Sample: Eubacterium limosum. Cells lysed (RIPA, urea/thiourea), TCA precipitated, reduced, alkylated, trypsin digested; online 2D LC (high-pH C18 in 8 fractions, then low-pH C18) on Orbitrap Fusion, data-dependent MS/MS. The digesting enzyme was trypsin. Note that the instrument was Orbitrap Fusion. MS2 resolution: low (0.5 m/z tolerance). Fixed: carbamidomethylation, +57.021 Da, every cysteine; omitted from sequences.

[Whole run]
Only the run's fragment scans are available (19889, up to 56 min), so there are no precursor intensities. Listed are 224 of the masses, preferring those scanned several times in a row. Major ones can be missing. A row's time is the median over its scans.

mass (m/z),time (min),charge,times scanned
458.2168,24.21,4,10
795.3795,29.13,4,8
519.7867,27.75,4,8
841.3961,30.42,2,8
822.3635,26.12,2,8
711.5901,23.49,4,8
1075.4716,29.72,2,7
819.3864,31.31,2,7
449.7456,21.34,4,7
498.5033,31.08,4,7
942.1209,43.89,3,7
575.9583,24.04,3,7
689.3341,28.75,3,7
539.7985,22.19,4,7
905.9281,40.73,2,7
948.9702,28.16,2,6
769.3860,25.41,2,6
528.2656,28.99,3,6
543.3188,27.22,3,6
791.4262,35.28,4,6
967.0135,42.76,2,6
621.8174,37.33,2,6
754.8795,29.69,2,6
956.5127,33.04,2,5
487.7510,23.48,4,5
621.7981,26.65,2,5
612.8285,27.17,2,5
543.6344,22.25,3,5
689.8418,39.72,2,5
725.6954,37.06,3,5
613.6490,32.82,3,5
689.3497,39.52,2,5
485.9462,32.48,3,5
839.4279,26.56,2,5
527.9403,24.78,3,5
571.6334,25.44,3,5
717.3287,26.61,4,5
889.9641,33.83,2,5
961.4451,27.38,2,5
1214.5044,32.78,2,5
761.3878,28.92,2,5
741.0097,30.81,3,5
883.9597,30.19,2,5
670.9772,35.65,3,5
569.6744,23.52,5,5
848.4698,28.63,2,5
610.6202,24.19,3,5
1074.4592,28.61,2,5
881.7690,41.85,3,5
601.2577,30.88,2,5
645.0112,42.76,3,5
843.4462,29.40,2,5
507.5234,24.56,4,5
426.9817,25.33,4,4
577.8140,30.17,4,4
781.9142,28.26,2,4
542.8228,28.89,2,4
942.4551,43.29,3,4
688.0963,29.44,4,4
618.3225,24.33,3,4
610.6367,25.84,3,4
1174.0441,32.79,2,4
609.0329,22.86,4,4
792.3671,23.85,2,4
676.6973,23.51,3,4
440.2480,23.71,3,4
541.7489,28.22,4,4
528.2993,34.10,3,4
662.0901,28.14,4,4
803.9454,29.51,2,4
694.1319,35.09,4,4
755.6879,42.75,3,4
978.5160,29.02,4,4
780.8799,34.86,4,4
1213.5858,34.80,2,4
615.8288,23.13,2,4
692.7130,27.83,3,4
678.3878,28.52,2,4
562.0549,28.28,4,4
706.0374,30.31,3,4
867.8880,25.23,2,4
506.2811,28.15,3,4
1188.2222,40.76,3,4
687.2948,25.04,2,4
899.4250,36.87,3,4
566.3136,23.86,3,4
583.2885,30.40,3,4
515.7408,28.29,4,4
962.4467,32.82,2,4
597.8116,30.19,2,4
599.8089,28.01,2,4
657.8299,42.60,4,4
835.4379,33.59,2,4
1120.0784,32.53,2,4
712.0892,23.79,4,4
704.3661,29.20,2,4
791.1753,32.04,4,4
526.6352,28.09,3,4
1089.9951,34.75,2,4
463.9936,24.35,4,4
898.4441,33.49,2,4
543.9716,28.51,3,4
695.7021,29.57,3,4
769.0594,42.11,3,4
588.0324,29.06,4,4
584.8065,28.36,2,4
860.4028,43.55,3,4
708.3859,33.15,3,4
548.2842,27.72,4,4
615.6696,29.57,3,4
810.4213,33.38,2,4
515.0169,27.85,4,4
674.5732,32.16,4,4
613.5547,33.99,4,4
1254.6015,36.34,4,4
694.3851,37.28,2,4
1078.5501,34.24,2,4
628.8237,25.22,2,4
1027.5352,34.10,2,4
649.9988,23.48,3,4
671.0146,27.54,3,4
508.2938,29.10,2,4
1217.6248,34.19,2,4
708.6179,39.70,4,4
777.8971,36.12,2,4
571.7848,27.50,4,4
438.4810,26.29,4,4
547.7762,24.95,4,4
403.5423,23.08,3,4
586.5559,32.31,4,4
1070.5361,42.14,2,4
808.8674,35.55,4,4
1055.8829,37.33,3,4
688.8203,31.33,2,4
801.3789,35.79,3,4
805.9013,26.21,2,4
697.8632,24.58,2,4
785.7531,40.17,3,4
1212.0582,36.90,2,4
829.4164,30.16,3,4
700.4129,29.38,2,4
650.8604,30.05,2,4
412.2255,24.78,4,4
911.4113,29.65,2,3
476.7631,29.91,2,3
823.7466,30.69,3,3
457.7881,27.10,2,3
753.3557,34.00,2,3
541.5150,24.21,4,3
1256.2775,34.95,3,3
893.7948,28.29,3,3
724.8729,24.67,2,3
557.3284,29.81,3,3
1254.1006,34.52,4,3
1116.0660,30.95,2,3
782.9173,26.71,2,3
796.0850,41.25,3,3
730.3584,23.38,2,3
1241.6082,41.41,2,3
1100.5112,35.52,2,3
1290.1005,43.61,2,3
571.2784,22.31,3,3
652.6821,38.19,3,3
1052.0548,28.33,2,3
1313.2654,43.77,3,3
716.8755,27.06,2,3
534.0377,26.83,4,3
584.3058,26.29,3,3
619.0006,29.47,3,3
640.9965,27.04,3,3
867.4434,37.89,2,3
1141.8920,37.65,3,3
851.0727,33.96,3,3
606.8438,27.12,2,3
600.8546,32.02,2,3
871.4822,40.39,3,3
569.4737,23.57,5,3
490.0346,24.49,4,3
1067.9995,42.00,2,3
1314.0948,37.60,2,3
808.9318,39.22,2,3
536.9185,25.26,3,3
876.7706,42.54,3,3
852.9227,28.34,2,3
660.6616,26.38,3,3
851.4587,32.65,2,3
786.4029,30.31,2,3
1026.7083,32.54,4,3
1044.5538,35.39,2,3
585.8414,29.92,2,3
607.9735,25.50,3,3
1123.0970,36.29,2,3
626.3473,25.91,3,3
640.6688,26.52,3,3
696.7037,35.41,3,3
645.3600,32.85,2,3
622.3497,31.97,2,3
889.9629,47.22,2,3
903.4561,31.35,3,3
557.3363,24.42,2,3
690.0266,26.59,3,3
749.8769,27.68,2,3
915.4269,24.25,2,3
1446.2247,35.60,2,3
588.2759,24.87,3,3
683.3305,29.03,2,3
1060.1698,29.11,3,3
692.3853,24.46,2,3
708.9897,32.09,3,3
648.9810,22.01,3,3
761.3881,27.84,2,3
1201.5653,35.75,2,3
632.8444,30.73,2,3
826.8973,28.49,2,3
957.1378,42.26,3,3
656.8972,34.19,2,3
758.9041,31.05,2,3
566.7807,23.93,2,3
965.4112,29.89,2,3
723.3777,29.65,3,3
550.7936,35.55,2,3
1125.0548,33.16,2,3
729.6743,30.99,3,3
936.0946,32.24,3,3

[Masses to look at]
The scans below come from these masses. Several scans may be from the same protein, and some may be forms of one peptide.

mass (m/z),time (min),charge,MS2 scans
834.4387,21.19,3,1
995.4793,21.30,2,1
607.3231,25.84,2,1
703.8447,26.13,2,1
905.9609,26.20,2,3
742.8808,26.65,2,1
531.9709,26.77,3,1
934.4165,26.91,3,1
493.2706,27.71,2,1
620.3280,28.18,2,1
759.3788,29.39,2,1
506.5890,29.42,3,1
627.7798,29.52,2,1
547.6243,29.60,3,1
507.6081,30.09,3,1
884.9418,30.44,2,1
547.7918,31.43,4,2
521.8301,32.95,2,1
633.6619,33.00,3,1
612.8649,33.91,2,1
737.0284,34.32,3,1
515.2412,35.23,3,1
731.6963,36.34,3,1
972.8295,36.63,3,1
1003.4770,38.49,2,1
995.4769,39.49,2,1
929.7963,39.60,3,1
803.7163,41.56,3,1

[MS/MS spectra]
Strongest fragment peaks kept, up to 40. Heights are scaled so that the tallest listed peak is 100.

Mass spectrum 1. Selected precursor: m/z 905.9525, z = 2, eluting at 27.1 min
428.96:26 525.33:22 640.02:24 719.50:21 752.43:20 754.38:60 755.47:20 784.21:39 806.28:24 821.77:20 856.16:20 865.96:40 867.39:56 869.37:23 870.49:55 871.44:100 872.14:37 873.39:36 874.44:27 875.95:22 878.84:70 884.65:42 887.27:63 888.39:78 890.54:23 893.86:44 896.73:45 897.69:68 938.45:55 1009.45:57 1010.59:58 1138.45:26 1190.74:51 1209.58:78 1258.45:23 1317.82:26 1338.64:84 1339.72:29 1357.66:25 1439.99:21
Ions assigned: y5 525.33, y7 754.38, y8 867.39, y9 938.45, y10 1009.45, y11 1138.45, y12 1209.58, y13 1338.64, y14++ 719.50, y17++ 870.49, b9 873.39, b14 1357.66, parent-H2O++ 896.73, y7 13C 755.47, y13 13C 1339.72
Top candidate: ASTNVEAEAALNDAVAHK (almost certain, 99%)

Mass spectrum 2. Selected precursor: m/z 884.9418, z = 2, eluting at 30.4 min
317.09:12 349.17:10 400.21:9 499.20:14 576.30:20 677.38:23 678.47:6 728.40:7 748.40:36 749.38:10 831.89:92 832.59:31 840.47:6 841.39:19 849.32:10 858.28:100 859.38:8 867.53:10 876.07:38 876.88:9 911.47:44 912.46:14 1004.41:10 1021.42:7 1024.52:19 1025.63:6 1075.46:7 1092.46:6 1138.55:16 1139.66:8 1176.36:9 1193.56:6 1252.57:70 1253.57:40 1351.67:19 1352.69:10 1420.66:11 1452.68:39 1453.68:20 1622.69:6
Ions assigned: y3 349.17, y6 576.30, y7 677.38, y8 748.40, y9 911.47, y10 1024.52, y11 1138.55, y12 1252.57, y13 1351.67, y14 1452.68, b3 317.09, b8 858.28, b9 1021.42, b10 1092.46, b11 1193.56, b14 1420.66, b16 1622.69, b4-H2O 400.21, b5-H2O 499.20, b7-NH3 728.40, b8-H2O 840.47, b8-NH3 841.39, b9-NH3 1004.41, b10-NH3 1075.46, parent-H2O++ 876.07, y7 13C 678.47, y8 13C 749.38, b8 13C 859.38, y9 13C 912.46, y10 13C 1025.63, y11 13C 1139.66, y12 13C 1253.57, y13 13C 1352.69, y14 13C 1453.68
Top candidate: CGVTVNNLYATGGIAMK (almost certain, 99%)

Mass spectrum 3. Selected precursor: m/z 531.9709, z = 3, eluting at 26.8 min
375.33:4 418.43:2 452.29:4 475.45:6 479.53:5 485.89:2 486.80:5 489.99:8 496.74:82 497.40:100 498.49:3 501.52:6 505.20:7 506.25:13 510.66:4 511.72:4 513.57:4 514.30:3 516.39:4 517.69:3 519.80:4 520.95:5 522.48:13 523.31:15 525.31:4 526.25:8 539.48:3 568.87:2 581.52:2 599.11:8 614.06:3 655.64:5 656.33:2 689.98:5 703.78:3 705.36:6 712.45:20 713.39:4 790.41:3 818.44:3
Ions assigned: y6 705.36, y7 818.44, y12++ 712.45, parent-H2O+++ 526.25
Top candidate: GLNLHQILTEKAEK (highly likely, 90%)

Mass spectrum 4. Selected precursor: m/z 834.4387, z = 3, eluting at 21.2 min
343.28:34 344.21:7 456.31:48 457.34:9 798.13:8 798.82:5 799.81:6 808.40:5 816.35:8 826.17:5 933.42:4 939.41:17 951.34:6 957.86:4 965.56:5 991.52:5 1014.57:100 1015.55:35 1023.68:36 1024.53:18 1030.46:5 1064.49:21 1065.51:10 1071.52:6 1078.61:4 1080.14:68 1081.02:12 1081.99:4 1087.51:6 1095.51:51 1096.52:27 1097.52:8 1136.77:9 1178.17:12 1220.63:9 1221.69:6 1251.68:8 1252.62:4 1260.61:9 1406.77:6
Ions assigned: y3 343.28, y4 456.31, y7 816.35, y13 1406.77, y21++ 1087.51, y22++ 1136.77, b9 939.41, b11 1095.51, b13 1251.68, b20++ 1023.68, b21++ 1080.14, b23++ 1178.17, b16-H2O++ 798.82, b20-H2O++ 1014.57, y4 13C 457.34, b11 13C 1096.52, b13 13C 1252.62
Top candidate: TQVDPADVIGVGVDFTACTVLPVK (highly likely, 90%)

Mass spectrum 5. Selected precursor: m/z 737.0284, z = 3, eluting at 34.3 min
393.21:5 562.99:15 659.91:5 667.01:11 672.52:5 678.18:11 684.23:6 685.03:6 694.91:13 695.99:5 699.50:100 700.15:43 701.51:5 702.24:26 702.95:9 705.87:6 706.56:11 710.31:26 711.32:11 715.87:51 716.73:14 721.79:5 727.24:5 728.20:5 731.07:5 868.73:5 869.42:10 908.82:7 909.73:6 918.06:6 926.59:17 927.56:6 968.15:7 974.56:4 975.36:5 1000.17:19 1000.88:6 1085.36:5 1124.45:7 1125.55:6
Ions assigned: y3 393.21, y9 1124.45, y9++ 562.99, y14++ 869.42, y15++ 926.59, y16++ 1000.17, y16+++ 667.01, y17+++ 699.50, b9 1085.36, b15++ 908.82, y9 13C 1125.55
Top candidate: LPM(ox)DYALQHPQDYLDVFK (highly likely, 90%)

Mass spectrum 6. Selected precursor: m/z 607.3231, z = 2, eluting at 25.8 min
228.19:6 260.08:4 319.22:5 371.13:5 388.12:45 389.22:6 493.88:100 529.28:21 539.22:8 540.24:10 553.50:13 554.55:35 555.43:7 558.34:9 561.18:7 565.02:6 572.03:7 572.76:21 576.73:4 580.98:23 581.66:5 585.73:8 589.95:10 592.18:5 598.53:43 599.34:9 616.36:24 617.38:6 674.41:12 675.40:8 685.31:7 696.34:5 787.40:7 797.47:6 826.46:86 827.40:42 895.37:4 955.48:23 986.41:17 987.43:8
Ions assigned: y3 319.22, y5 529.28, y6 616.36, y8 826.46, y9 986.41, y9++ 493.88, b2 228.19, b3 388.12, b6 685.31, b8 895.37, b3-NH3 371.13, parent-H2O++ 598.53, b3 13C 389.22, y6 13C 617.38, y8 13C 827.40, y9 13C 987.43
Top candidate: LNCPISPIGSR (almost certain, 99%)

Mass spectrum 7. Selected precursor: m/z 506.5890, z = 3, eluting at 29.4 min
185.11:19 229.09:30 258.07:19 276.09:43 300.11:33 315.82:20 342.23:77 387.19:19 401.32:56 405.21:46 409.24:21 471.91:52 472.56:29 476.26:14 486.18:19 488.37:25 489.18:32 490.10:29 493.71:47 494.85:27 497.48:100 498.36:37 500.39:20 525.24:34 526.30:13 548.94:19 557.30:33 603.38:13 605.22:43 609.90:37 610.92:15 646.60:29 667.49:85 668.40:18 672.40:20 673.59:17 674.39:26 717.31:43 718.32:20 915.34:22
Ions assigned: y2 276.09, y3 405.21, y5 603.38, y6 717.31, y8++ 497.48, y10++ 609.90, y11++ 667.49, b2 185.11, b3 300.11, b5 525.24, b6 672.40, b7++ 401.32, b8 915.34, b10++ 557.30, y2-H2O 258.07, y3-H2O 387.19, y4-H2O 486.18, y8-H2O++ 488.37, b5 13C 526.30, y6 13C 718.32
Top candidate: ALDPQFENVVEEK (almost certain, 99%)

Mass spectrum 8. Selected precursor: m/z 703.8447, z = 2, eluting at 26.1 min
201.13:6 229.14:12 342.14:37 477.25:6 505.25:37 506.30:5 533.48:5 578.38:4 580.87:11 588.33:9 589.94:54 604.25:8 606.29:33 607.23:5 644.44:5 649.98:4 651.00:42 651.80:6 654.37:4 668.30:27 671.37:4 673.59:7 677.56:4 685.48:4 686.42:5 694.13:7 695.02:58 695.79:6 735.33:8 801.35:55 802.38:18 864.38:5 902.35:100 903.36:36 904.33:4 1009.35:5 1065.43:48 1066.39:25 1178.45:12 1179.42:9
Ions assigned: y7 801.35, y8 902.35, y9 1065.43, y9++ 533.48, y10 1178.45, y10++ 589.94, b2 229.14, b3 342.14, b4 505.25, b5 606.29, y10-H2O++ 580.87, b5-H2O 588.33, a4 477.25, a5 578.38, parent-H2O++ 695.02, b4 13C 506.30, b5 13C 607.23, y7 13C 802.38, y8 13C 903.36, y9 13C 1066.39, y10 13C 1179.42
Top candidate: DILYTPNEENAK (highly likely, 90%)

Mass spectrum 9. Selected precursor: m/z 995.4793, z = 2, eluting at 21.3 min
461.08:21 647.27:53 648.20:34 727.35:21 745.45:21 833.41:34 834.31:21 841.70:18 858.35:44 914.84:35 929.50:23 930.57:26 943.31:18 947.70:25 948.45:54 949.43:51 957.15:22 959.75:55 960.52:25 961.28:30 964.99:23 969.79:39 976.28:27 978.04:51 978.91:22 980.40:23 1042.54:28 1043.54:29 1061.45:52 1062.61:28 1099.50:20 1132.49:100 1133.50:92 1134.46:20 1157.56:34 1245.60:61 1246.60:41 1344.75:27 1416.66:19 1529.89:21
Ions assigned: y4 461.08, y5 647.27, y6 833.41, y7 948.45, y8 1061.45, y9 1132.49, y10 1245.60, b8 745.45, b9 858.35, b10 929.50, b11 1042.54, b12 1157.56, y8-H2O 1043.54, b8-H2O 727.35, y6 13C 834.31, y8 13C 1062.61, y10 13C 1246.60
Top candidate: MAVGESGLIALDWWN(deam)GNR (more likely than not, 70%); or MAVGESGLIALDWWNGN(deam)R (less likely, 15%)
The site of the modification is ambiguous.

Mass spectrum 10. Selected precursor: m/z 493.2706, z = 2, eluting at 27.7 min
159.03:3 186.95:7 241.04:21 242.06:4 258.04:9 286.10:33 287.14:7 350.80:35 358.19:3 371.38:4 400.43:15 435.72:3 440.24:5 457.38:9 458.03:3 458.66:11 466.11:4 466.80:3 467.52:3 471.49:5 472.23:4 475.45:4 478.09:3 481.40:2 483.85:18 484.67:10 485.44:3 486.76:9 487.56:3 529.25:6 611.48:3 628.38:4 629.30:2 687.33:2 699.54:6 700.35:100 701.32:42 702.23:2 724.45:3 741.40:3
Ions assigned: y6 700.35, y6++ 350.80, y7++ 400.43, y8++ 435.72, b2 186.95, b3 286.10, b7 724.45, y3-NH3 358.19, y4-NH3 457.38, a2 159.03, a3 258.04, y6 13C 701.32
Top candidate: N(deam)AVPEVLSR (almost certain, 98%)

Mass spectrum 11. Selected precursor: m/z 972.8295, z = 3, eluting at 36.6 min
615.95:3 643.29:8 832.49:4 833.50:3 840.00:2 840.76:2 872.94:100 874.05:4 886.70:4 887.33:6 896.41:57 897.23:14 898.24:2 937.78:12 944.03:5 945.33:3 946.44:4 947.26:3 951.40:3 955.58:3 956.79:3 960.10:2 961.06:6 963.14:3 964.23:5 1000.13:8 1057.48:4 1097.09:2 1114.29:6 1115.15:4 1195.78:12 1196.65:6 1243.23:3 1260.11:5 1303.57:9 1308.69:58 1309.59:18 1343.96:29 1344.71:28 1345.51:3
Ions assigned: y7 832.49, y10++ 615.95, y11 1344.71, y17++ 1000.13, y19++ 1114.29, y20++ 1195.78, y22+++ 872.94, y23++ 1343.96, y23+++ 896.41, y11 13C 1345.51
Top candidate: VEAPQYDIILNANENPWDFPEALKK with an M+2 precursor (less likely, 30%); or VEAPQYDIILN(deam)ANENPWDFPEALKK with an M+1 precursor (less likely, 25%); or VEAPQYDIILNAN(deam)ENPWDFPEALKK with an M+1 precursor (less likely, 20%); or VEAPQYDIILNANEN(deam)PWDFPEALKK with an M+1 precursor (less likely, 10%)
Deamidation and a 13C precursor both add about 1 Da.

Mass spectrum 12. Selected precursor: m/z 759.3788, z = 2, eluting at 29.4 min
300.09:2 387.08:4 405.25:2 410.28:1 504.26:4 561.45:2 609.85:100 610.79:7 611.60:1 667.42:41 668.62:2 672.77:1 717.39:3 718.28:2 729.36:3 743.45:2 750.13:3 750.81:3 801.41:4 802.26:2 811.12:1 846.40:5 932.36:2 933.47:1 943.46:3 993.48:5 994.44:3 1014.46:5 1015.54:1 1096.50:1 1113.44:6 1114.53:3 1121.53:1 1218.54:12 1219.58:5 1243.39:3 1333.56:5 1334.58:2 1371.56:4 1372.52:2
Same neutral mass as scan 7, in a different charge state and at about the same time. The peaks in common include that scan's b3, y3, y6, y10++ and y11++.
Ions assigned: y3 405.25, y4 504.26, y6 717.39, y7 846.40, y8 993.48, y10 1218.54, y10++ 609.85, y11 1333.56, y11++ 667.42, b3 300.09, b7 801.41, b9 1014.46, b10 1113.44, b12 1371.56, y3-H2O 387.08, b10-NH3 1096.50, y6 13C 718.28, b7 13C 802.26, y8 13C 994.44, b9 13C 1015.54, b10 13C 1114.53, y10 13C 1219.58, y11 13C 1334.58, b12 13C 1372.52
Top candidate: ALDPQFENVVEEK (almost certain, 99%)

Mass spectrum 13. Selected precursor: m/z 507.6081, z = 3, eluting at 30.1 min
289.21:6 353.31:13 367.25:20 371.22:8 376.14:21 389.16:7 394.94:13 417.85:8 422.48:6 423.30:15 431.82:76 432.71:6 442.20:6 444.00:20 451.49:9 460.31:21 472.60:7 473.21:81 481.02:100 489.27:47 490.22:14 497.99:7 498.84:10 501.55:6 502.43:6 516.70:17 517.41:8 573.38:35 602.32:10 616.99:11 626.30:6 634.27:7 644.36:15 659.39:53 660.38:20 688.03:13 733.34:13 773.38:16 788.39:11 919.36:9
Ions assigned: y3 289.21, y4 376.14, y5 489.27, y6 602.32, y7 659.39, y8 788.39, y8++ 394.94, b6 634.27, b7 733.34, b7++ 367.25, b8++ 431.82, b9 919.36, b9++ 460.31, b10++ 516.70, b11++ 573.38, b12++ 616.99, b14++ 688.03, y5 13C 490.22, y7 13C 660.38
Top candidate: NGHIPDVEGIISAAK (almost certain, 99%)

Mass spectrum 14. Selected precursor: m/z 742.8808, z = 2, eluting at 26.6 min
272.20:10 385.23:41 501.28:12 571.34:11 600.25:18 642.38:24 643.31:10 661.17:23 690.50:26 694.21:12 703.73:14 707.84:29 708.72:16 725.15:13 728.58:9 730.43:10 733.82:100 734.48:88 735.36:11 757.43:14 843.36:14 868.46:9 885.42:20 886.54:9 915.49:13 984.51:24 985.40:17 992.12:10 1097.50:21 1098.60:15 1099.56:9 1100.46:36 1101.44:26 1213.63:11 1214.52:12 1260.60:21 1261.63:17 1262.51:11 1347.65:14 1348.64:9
Ions assigned: y2 272.20, y3 385.23, y5 571.34, y6 642.38, y7 757.43, y8 885.42, y9 984.51, y10 1097.50, y11 1260.60, y12 1347.65, b4 501.28, b5 600.25, b7 843.36, b10 1100.46, b11 1213.63, y8-NH3 868.46, parent-H2O++ 733.82, y6 13C 643.31, y8 13C 886.54, y10 13C 1098.60, b10 13C 1101.44, y11 13C 1261.63, y12 13C 1348.64
Top candidate: HSYLVQDAADIPR (almost certain, 99%)

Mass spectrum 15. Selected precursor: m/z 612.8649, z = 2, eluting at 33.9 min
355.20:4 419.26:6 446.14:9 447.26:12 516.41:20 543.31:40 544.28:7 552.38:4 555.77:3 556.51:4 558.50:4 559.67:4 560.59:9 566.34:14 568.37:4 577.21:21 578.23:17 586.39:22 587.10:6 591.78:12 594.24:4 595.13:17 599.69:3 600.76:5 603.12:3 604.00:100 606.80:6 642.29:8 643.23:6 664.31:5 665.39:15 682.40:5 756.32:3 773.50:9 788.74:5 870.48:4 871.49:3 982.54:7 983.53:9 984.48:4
Ions assigned: y4 446.14, y5 543.31, y6 642.29, y8 870.48, y9 983.53, b3 355.20, b6 682.40, b5-NH3 566.34, b6-H2O 664.31, b6-NH3 665.39, parent-H2O++ 604.00, y5 13C 544.28, y9 13C 984.48
Top candidate: QLIDLVPADLK (almost certain, 99%)

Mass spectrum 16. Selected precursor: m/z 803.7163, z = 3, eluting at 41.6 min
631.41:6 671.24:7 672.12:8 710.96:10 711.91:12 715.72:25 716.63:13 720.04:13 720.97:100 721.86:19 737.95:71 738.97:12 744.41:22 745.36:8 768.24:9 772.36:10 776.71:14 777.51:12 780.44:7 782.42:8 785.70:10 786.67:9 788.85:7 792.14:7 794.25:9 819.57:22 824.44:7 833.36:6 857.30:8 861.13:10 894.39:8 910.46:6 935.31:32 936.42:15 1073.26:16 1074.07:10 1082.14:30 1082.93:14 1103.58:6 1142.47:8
Ions assigned: y6 744.41, y7 857.30, y13++ 737.95, y14++ 819.57, y19++ 1082.14, b7 772.36, b8 935.31, b15++ 833.36, b19++ 1103.58, y16-H2O++ 910.46, b15-H2O++ 824.44, y6 13C 745.36, b8 13C 936.42
Top candidate: DMPLDSLYPTASNFIYFETGK (highly likely, 90%)

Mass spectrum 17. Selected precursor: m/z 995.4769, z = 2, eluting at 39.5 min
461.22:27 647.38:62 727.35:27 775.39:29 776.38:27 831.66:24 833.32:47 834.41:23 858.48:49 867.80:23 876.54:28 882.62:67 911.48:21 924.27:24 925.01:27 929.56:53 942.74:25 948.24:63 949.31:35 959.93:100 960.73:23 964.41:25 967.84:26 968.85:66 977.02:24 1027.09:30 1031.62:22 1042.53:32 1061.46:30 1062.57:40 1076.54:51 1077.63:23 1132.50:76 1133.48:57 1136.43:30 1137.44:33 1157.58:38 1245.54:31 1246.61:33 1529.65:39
Ions assigned: y4 461.22, y5 647.38, y6 833.32, y7 948.24, y8 1061.46, y9 1132.50, y10 1245.54, b9 858.48, b10 929.56, b11 1042.53, b12 1157.58, b14 1529.65, b8-H2O 727.35, b10-H2O 911.48, y6 13C 834.41, y7 13C 949.31, y9 13C 1133.48
Top candidate: MAVGESGLIALDWWN(deam)GNR (more likely than not, 65%); or MAVGESGLIALDWWNGN(deam)R (less likely, 20%)
The site of the modification is ambiguous.

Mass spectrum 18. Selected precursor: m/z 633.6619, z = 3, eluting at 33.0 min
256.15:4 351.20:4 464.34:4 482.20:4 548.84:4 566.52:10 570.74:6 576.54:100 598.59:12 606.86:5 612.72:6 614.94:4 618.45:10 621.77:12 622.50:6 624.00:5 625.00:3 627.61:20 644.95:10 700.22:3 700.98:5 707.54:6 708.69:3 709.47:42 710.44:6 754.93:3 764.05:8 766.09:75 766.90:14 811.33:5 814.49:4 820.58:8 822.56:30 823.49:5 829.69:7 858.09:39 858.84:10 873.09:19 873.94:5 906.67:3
Ions assigned: y10++ 644.95, y11++ 709.47, y12++ 766.09, y13++ 822.56, y14++ 873.09, b3 256.15, b5 482.20, b13++ 764.05, b14++ 820.58, y5-NH3 618.45, y14-H2O+++ 576.54, b4-H2O 351.20, b5-H2O 464.34, parent-H2O+++ 627.61
Top candidate: GPTLIECQVHEDFIKI (highly likely, 90%)

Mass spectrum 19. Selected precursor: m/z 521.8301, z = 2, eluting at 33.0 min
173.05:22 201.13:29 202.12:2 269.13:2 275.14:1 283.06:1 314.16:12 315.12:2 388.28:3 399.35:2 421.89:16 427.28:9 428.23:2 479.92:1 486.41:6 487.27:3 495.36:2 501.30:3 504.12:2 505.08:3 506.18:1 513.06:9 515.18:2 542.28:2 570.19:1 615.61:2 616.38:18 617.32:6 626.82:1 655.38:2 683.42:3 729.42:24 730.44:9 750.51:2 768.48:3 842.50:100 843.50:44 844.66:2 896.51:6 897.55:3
Ions assigned: y2 275.14, y3 388.28, y4 501.30, y5 616.38, y6 729.42, y7 842.50, y7++ 421.89, b2 201.13, b3 314.16, b4 427.28, b5 542.28, b6 655.38, b7 768.48, b8 896.51, a2 173.05, parent-H2O++ 513.06, b4 13C 428.23, y5 13C 617.32, y6 13C 730.44, y7 13C 843.50, b8 13C 897.55
Top candidate: TVLLDLIQK (almost certain, 99%)

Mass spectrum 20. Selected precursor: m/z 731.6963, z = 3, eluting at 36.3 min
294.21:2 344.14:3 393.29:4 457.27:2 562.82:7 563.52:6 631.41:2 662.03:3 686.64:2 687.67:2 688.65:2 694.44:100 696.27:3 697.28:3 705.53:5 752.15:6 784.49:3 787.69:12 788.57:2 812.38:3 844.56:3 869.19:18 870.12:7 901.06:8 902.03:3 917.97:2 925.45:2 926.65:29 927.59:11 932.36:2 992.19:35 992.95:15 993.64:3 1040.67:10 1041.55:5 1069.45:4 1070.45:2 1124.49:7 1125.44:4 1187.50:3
Relative to scan 5, this peptide measures about 16.00 Da lighter. The peaks in common include that scan's y3, y9, y9++, y14++ and y15++. Shifted by that mass, divided by the ion's charge: scan 5's b9 to 1069.45, b15++ to 901.06, y16++ to 992.19, y17+++ to 694.44.
Ions assigned: y2 294.21, y3 393.29, y6 784.49, y9 1124.49, y9++ 562.82, y10++ 631.41, y12++ 752.15, y13++ 787.69, y14++ 869.19, y15++ 926.65, y16++ 992.19, y17++ 1040.67, y17+++ 694.44, b4 457.27, b8 932.36, b9 1069.45, b12++ 705.53, b15++ 901.06, b12-H2O++ 696.27, b9 13C 1070.45, y9 13C 1125.44
Top candidate: LPMDYALQHPQDYLDVFK (almost certain, 99%)

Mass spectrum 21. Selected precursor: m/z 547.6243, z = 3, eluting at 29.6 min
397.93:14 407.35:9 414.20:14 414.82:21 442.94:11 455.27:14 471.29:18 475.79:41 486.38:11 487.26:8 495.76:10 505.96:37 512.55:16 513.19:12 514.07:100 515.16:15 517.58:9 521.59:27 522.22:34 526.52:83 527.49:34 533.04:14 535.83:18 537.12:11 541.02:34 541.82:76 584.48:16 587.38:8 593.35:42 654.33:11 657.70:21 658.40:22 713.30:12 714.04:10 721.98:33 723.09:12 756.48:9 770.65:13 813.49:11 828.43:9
Ions assigned: y5 526.52, y6 654.33, y8++ 471.29, y10++ 584.48, y12++ 721.98, y13++ 770.65, y13+++ 514.07, b5 587.38, parent-H2O+++ 541.82, y5 13C 527.49
Top candidate: TPQFILTWQGQHGK (almost certain, 99%)

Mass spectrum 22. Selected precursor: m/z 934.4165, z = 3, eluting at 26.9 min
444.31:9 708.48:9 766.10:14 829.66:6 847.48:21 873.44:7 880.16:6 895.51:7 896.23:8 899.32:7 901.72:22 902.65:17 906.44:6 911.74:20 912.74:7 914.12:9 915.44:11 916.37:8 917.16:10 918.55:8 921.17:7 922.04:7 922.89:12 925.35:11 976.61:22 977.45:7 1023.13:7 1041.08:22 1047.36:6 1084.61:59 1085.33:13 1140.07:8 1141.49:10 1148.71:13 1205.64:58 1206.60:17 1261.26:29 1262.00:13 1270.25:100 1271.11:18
Ions assigned: y4 444.31, y12++ 708.48, y13++ 766.10, y14++ 847.48, y16++ 976.61, y17++ 1041.08, y18++ 1084.61, y19++ 1148.71, y20++ 1205.64, y21++ 1270.25, y22+++ 901.72, y21-H2O++ 1261.26
Top candidate: VYENQSEEEYDEDNEDQKLPSLK (almost certain, 99%)

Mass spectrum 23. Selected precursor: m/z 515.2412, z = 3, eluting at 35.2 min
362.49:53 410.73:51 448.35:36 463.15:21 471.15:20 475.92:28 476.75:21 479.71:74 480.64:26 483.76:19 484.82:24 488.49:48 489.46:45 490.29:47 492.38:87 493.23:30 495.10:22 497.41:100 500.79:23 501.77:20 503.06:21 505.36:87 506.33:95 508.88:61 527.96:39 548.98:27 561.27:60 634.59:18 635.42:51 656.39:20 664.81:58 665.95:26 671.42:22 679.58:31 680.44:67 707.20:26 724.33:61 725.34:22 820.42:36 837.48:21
Ions assigned: y4 490.29, y5 561.27, y6 724.33, y6++ 362.49, y7 837.48, y9++ 548.98, b4 448.35, b6 707.20, b7 820.42, b7++ 410.73, b8++ 492.38, b9++ 527.96, y6 13C 725.34
Top candidate: NAMMMQIYADVTR (almost certain, 99%)

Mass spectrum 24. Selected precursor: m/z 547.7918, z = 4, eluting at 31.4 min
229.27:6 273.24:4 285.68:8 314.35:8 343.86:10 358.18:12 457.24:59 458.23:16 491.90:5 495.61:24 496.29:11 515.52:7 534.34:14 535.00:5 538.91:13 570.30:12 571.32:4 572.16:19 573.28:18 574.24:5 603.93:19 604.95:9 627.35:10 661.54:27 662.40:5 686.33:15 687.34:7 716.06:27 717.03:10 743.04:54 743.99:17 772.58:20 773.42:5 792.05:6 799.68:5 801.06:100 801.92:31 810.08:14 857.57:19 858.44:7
Ions assigned: y3 358.18, y4 457.24, y4++ 229.27, y5 570.30, y5++ 285.68, y6 627.35, y6++ 314.35, y11++ 603.93, y12++ 661.54, y13++ 743.04, y13+++ 495.61, y14++ 799.68, b8++ 491.90, b14++ 810.08, b6-H2O 686.33, b12-H2O++ 716.06, b13-H2O++ 772.58, b14-H2O++ 801.06, b15-H2O++ 857.57, y4 13C 458.23, y5 13C 571.32
Top candidate: ENHPLLYDTHLDLGLVNPK (almost certain, 99%)

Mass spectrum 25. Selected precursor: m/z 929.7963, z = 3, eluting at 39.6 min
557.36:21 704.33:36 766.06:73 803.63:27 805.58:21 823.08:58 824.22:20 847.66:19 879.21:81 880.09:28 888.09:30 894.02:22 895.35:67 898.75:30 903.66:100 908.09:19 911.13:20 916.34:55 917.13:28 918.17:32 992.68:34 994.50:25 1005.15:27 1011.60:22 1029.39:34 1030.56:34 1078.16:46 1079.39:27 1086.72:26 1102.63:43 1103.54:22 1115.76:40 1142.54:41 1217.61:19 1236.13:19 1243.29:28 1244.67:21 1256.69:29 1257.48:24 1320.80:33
Ions assigned: y5 557.36, y6 704.33, y9 1102.63, y13++ 766.06, y14++ 823.08, y15++ 879.21, y17++ 992.68, b8 916.34, b9 1029.39, b10 1142.54, b11 1256.69, b19++ 1115.76, b23++ 1320.80, b9-H2O 1011.60, y9 13C 1103.54
Top candidate: VEAPQYDIILNANENPWDFPEALK with an M+1 precursor (highly likely, 90%)

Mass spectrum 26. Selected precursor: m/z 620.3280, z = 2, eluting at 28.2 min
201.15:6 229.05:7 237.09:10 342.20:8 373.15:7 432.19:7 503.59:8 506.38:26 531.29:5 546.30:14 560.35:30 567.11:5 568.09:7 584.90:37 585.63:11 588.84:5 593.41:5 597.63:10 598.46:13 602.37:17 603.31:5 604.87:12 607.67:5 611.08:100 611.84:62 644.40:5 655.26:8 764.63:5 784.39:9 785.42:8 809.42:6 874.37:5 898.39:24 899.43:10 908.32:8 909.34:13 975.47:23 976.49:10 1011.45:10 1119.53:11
Ions assigned: y4 432.19, y5 531.29, y6 644.40, y8 874.37, y9 975.47, y2-NH3 229.05, a2 237.09, parent-H2O++ 611.08
Top candidate: TYTTELVADVK (almost certain, 99%)

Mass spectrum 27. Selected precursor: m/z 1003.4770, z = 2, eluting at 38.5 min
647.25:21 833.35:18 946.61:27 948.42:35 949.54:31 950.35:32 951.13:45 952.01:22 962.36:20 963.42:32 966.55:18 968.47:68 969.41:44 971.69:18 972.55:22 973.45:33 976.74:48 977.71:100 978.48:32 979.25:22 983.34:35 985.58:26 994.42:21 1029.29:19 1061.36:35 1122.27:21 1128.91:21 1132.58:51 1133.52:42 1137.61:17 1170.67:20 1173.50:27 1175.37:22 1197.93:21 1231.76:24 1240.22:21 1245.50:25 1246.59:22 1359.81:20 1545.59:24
Ions assigned: y5 647.25, y6 833.35, y7 948.42, y8 1061.36, y9 1132.58, y10 1245.50, b12 1173.50, b13 1359.81, b14 1545.59, parent-H2O++ 994.42, y9 13C 1133.52, y10 13C 1246.59
Top candidate: M(ox)AVGESGLIALDWWN(deam)GNR (more likely than not, 70%); or M(ox)AVGESGLIALDWWNGN(deam)R (less likely, 15%)
The site of the modification is ambiguous.

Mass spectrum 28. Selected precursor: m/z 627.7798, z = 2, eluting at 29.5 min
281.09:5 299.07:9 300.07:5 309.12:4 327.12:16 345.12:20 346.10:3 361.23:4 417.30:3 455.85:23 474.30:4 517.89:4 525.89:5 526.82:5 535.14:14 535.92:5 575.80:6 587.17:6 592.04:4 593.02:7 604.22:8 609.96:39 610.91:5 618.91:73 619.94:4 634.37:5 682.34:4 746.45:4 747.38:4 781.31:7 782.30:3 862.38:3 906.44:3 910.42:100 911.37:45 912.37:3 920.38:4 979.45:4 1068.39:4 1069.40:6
Ions assigned: y5 682.34, y7 910.42, y7++ 455.85, y9 1068.39, y9++ 535.14, b4 345.12, b4-H2O 327.12, b8-H2O 862.38, parent-H2O++ 618.91, y7 13C 911.37
Top candidate: ADGTPMCFLDK (highly likely, 90%)

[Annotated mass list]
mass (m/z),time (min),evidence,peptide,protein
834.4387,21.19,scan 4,TQVDPADVIGVGVDFTACTVLPVK,araB
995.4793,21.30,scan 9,MAVGESGLIALDWWN(deam)GNR (site uncertain),araB
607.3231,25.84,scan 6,LNCPISPIGSR,araB
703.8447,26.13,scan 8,DILYTPNEENAK,araB
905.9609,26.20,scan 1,ASTNVEAEAALNDAVAHK,Acetolactate synthase (A0AAC9QXK5)
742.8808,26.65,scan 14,HSYLVQDAADIPR,Acetolactate synthase (A0AAC9QXK5)
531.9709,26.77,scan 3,GLNLHQILTEKAEK,araB
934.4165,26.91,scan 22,VYENQSEEEYDEDNEDQKLPSLK,topB
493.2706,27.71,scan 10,N(deam)AVPEVLSR,araB
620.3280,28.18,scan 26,TYTTELVADVK,topB
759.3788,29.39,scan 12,ALDPQFENVVEEK,araB
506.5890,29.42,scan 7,ALDPQFENVVEEK,araB
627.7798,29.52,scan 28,ADGTPMCFLDK,araB
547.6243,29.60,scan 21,TPQFILTWQGQHGK,topB
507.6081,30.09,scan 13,NGHIPDVEGIISAAK,hisC
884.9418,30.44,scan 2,CGVTVNNLYATGGIAMK,araB
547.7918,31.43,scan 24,ENHPLLYDTHLDLGLVNPK,Acetolactate synthase (A0AAC9QXK5)
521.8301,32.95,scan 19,TVLLDLIQK,Acetolactate synthase (A0AAC9QXK5)
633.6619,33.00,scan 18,GPTLIECQVHEDFIKI,Acetolactate synthase (A0AAC9QXK5)
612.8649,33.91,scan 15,QLIDLVPADLK,topB
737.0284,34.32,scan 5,LPM(ox)DYALQHPQDYLDVFK,araB
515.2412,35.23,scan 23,NAMMMQIYADVTR,araB
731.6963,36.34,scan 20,LPMDYALQHPQDYLDVFK,araB
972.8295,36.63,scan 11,VEAPQYDIILNANENPWDFPEALKK with an M+2 precursor (uncertain),hisC
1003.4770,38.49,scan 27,M(ox)AVGESGLIALDWWN(deam)GNR (site uncertain),araB
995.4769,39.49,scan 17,MAVGESGLIALDWWN(deam)GNR (site uncertain),araB
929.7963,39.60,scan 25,VEAPQYDIILNANENPWDFPEALK with an M+1 precursor,hisC
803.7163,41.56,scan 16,DMPLDSLYPTASNFIYFETGK,hisC

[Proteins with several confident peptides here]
- Scans 1, 14, 18, 19 and 24: 5 peptides of Acetolactate synthase (B2M23_10110, A0AAC9QXK5). These scans cover residues 124-136, 322-330, 348-366 and 512-545 of its 545 residues.
- Scans 2, 3, 4, 5, 6, 7, 8, 9, 10, 12, 17, 20, 23, 27 and 28: 11 peptides of Ribulokinase (araB, A0AAC9QUT7). These scans cover residues 50-111, 222-245, 357-388, 434-463 and 509-520 of its 556 residues.
- Scans 11, 13, 16 and 25: 4 peptides of Histidinol-phosphate aminotransferase (hisC, A0ABT5USQ0). These scans cover residues 17-41, 130-144 and 281-301 of its 350 residues.
- Scans 15, 21, 22 and 26: 4 peptides of DNA topoisomerase 3 (topB, A0AAC9QVK9). These scans cover residues 223-236, 434-456, 545-555 and 586-596 of its 729 residues.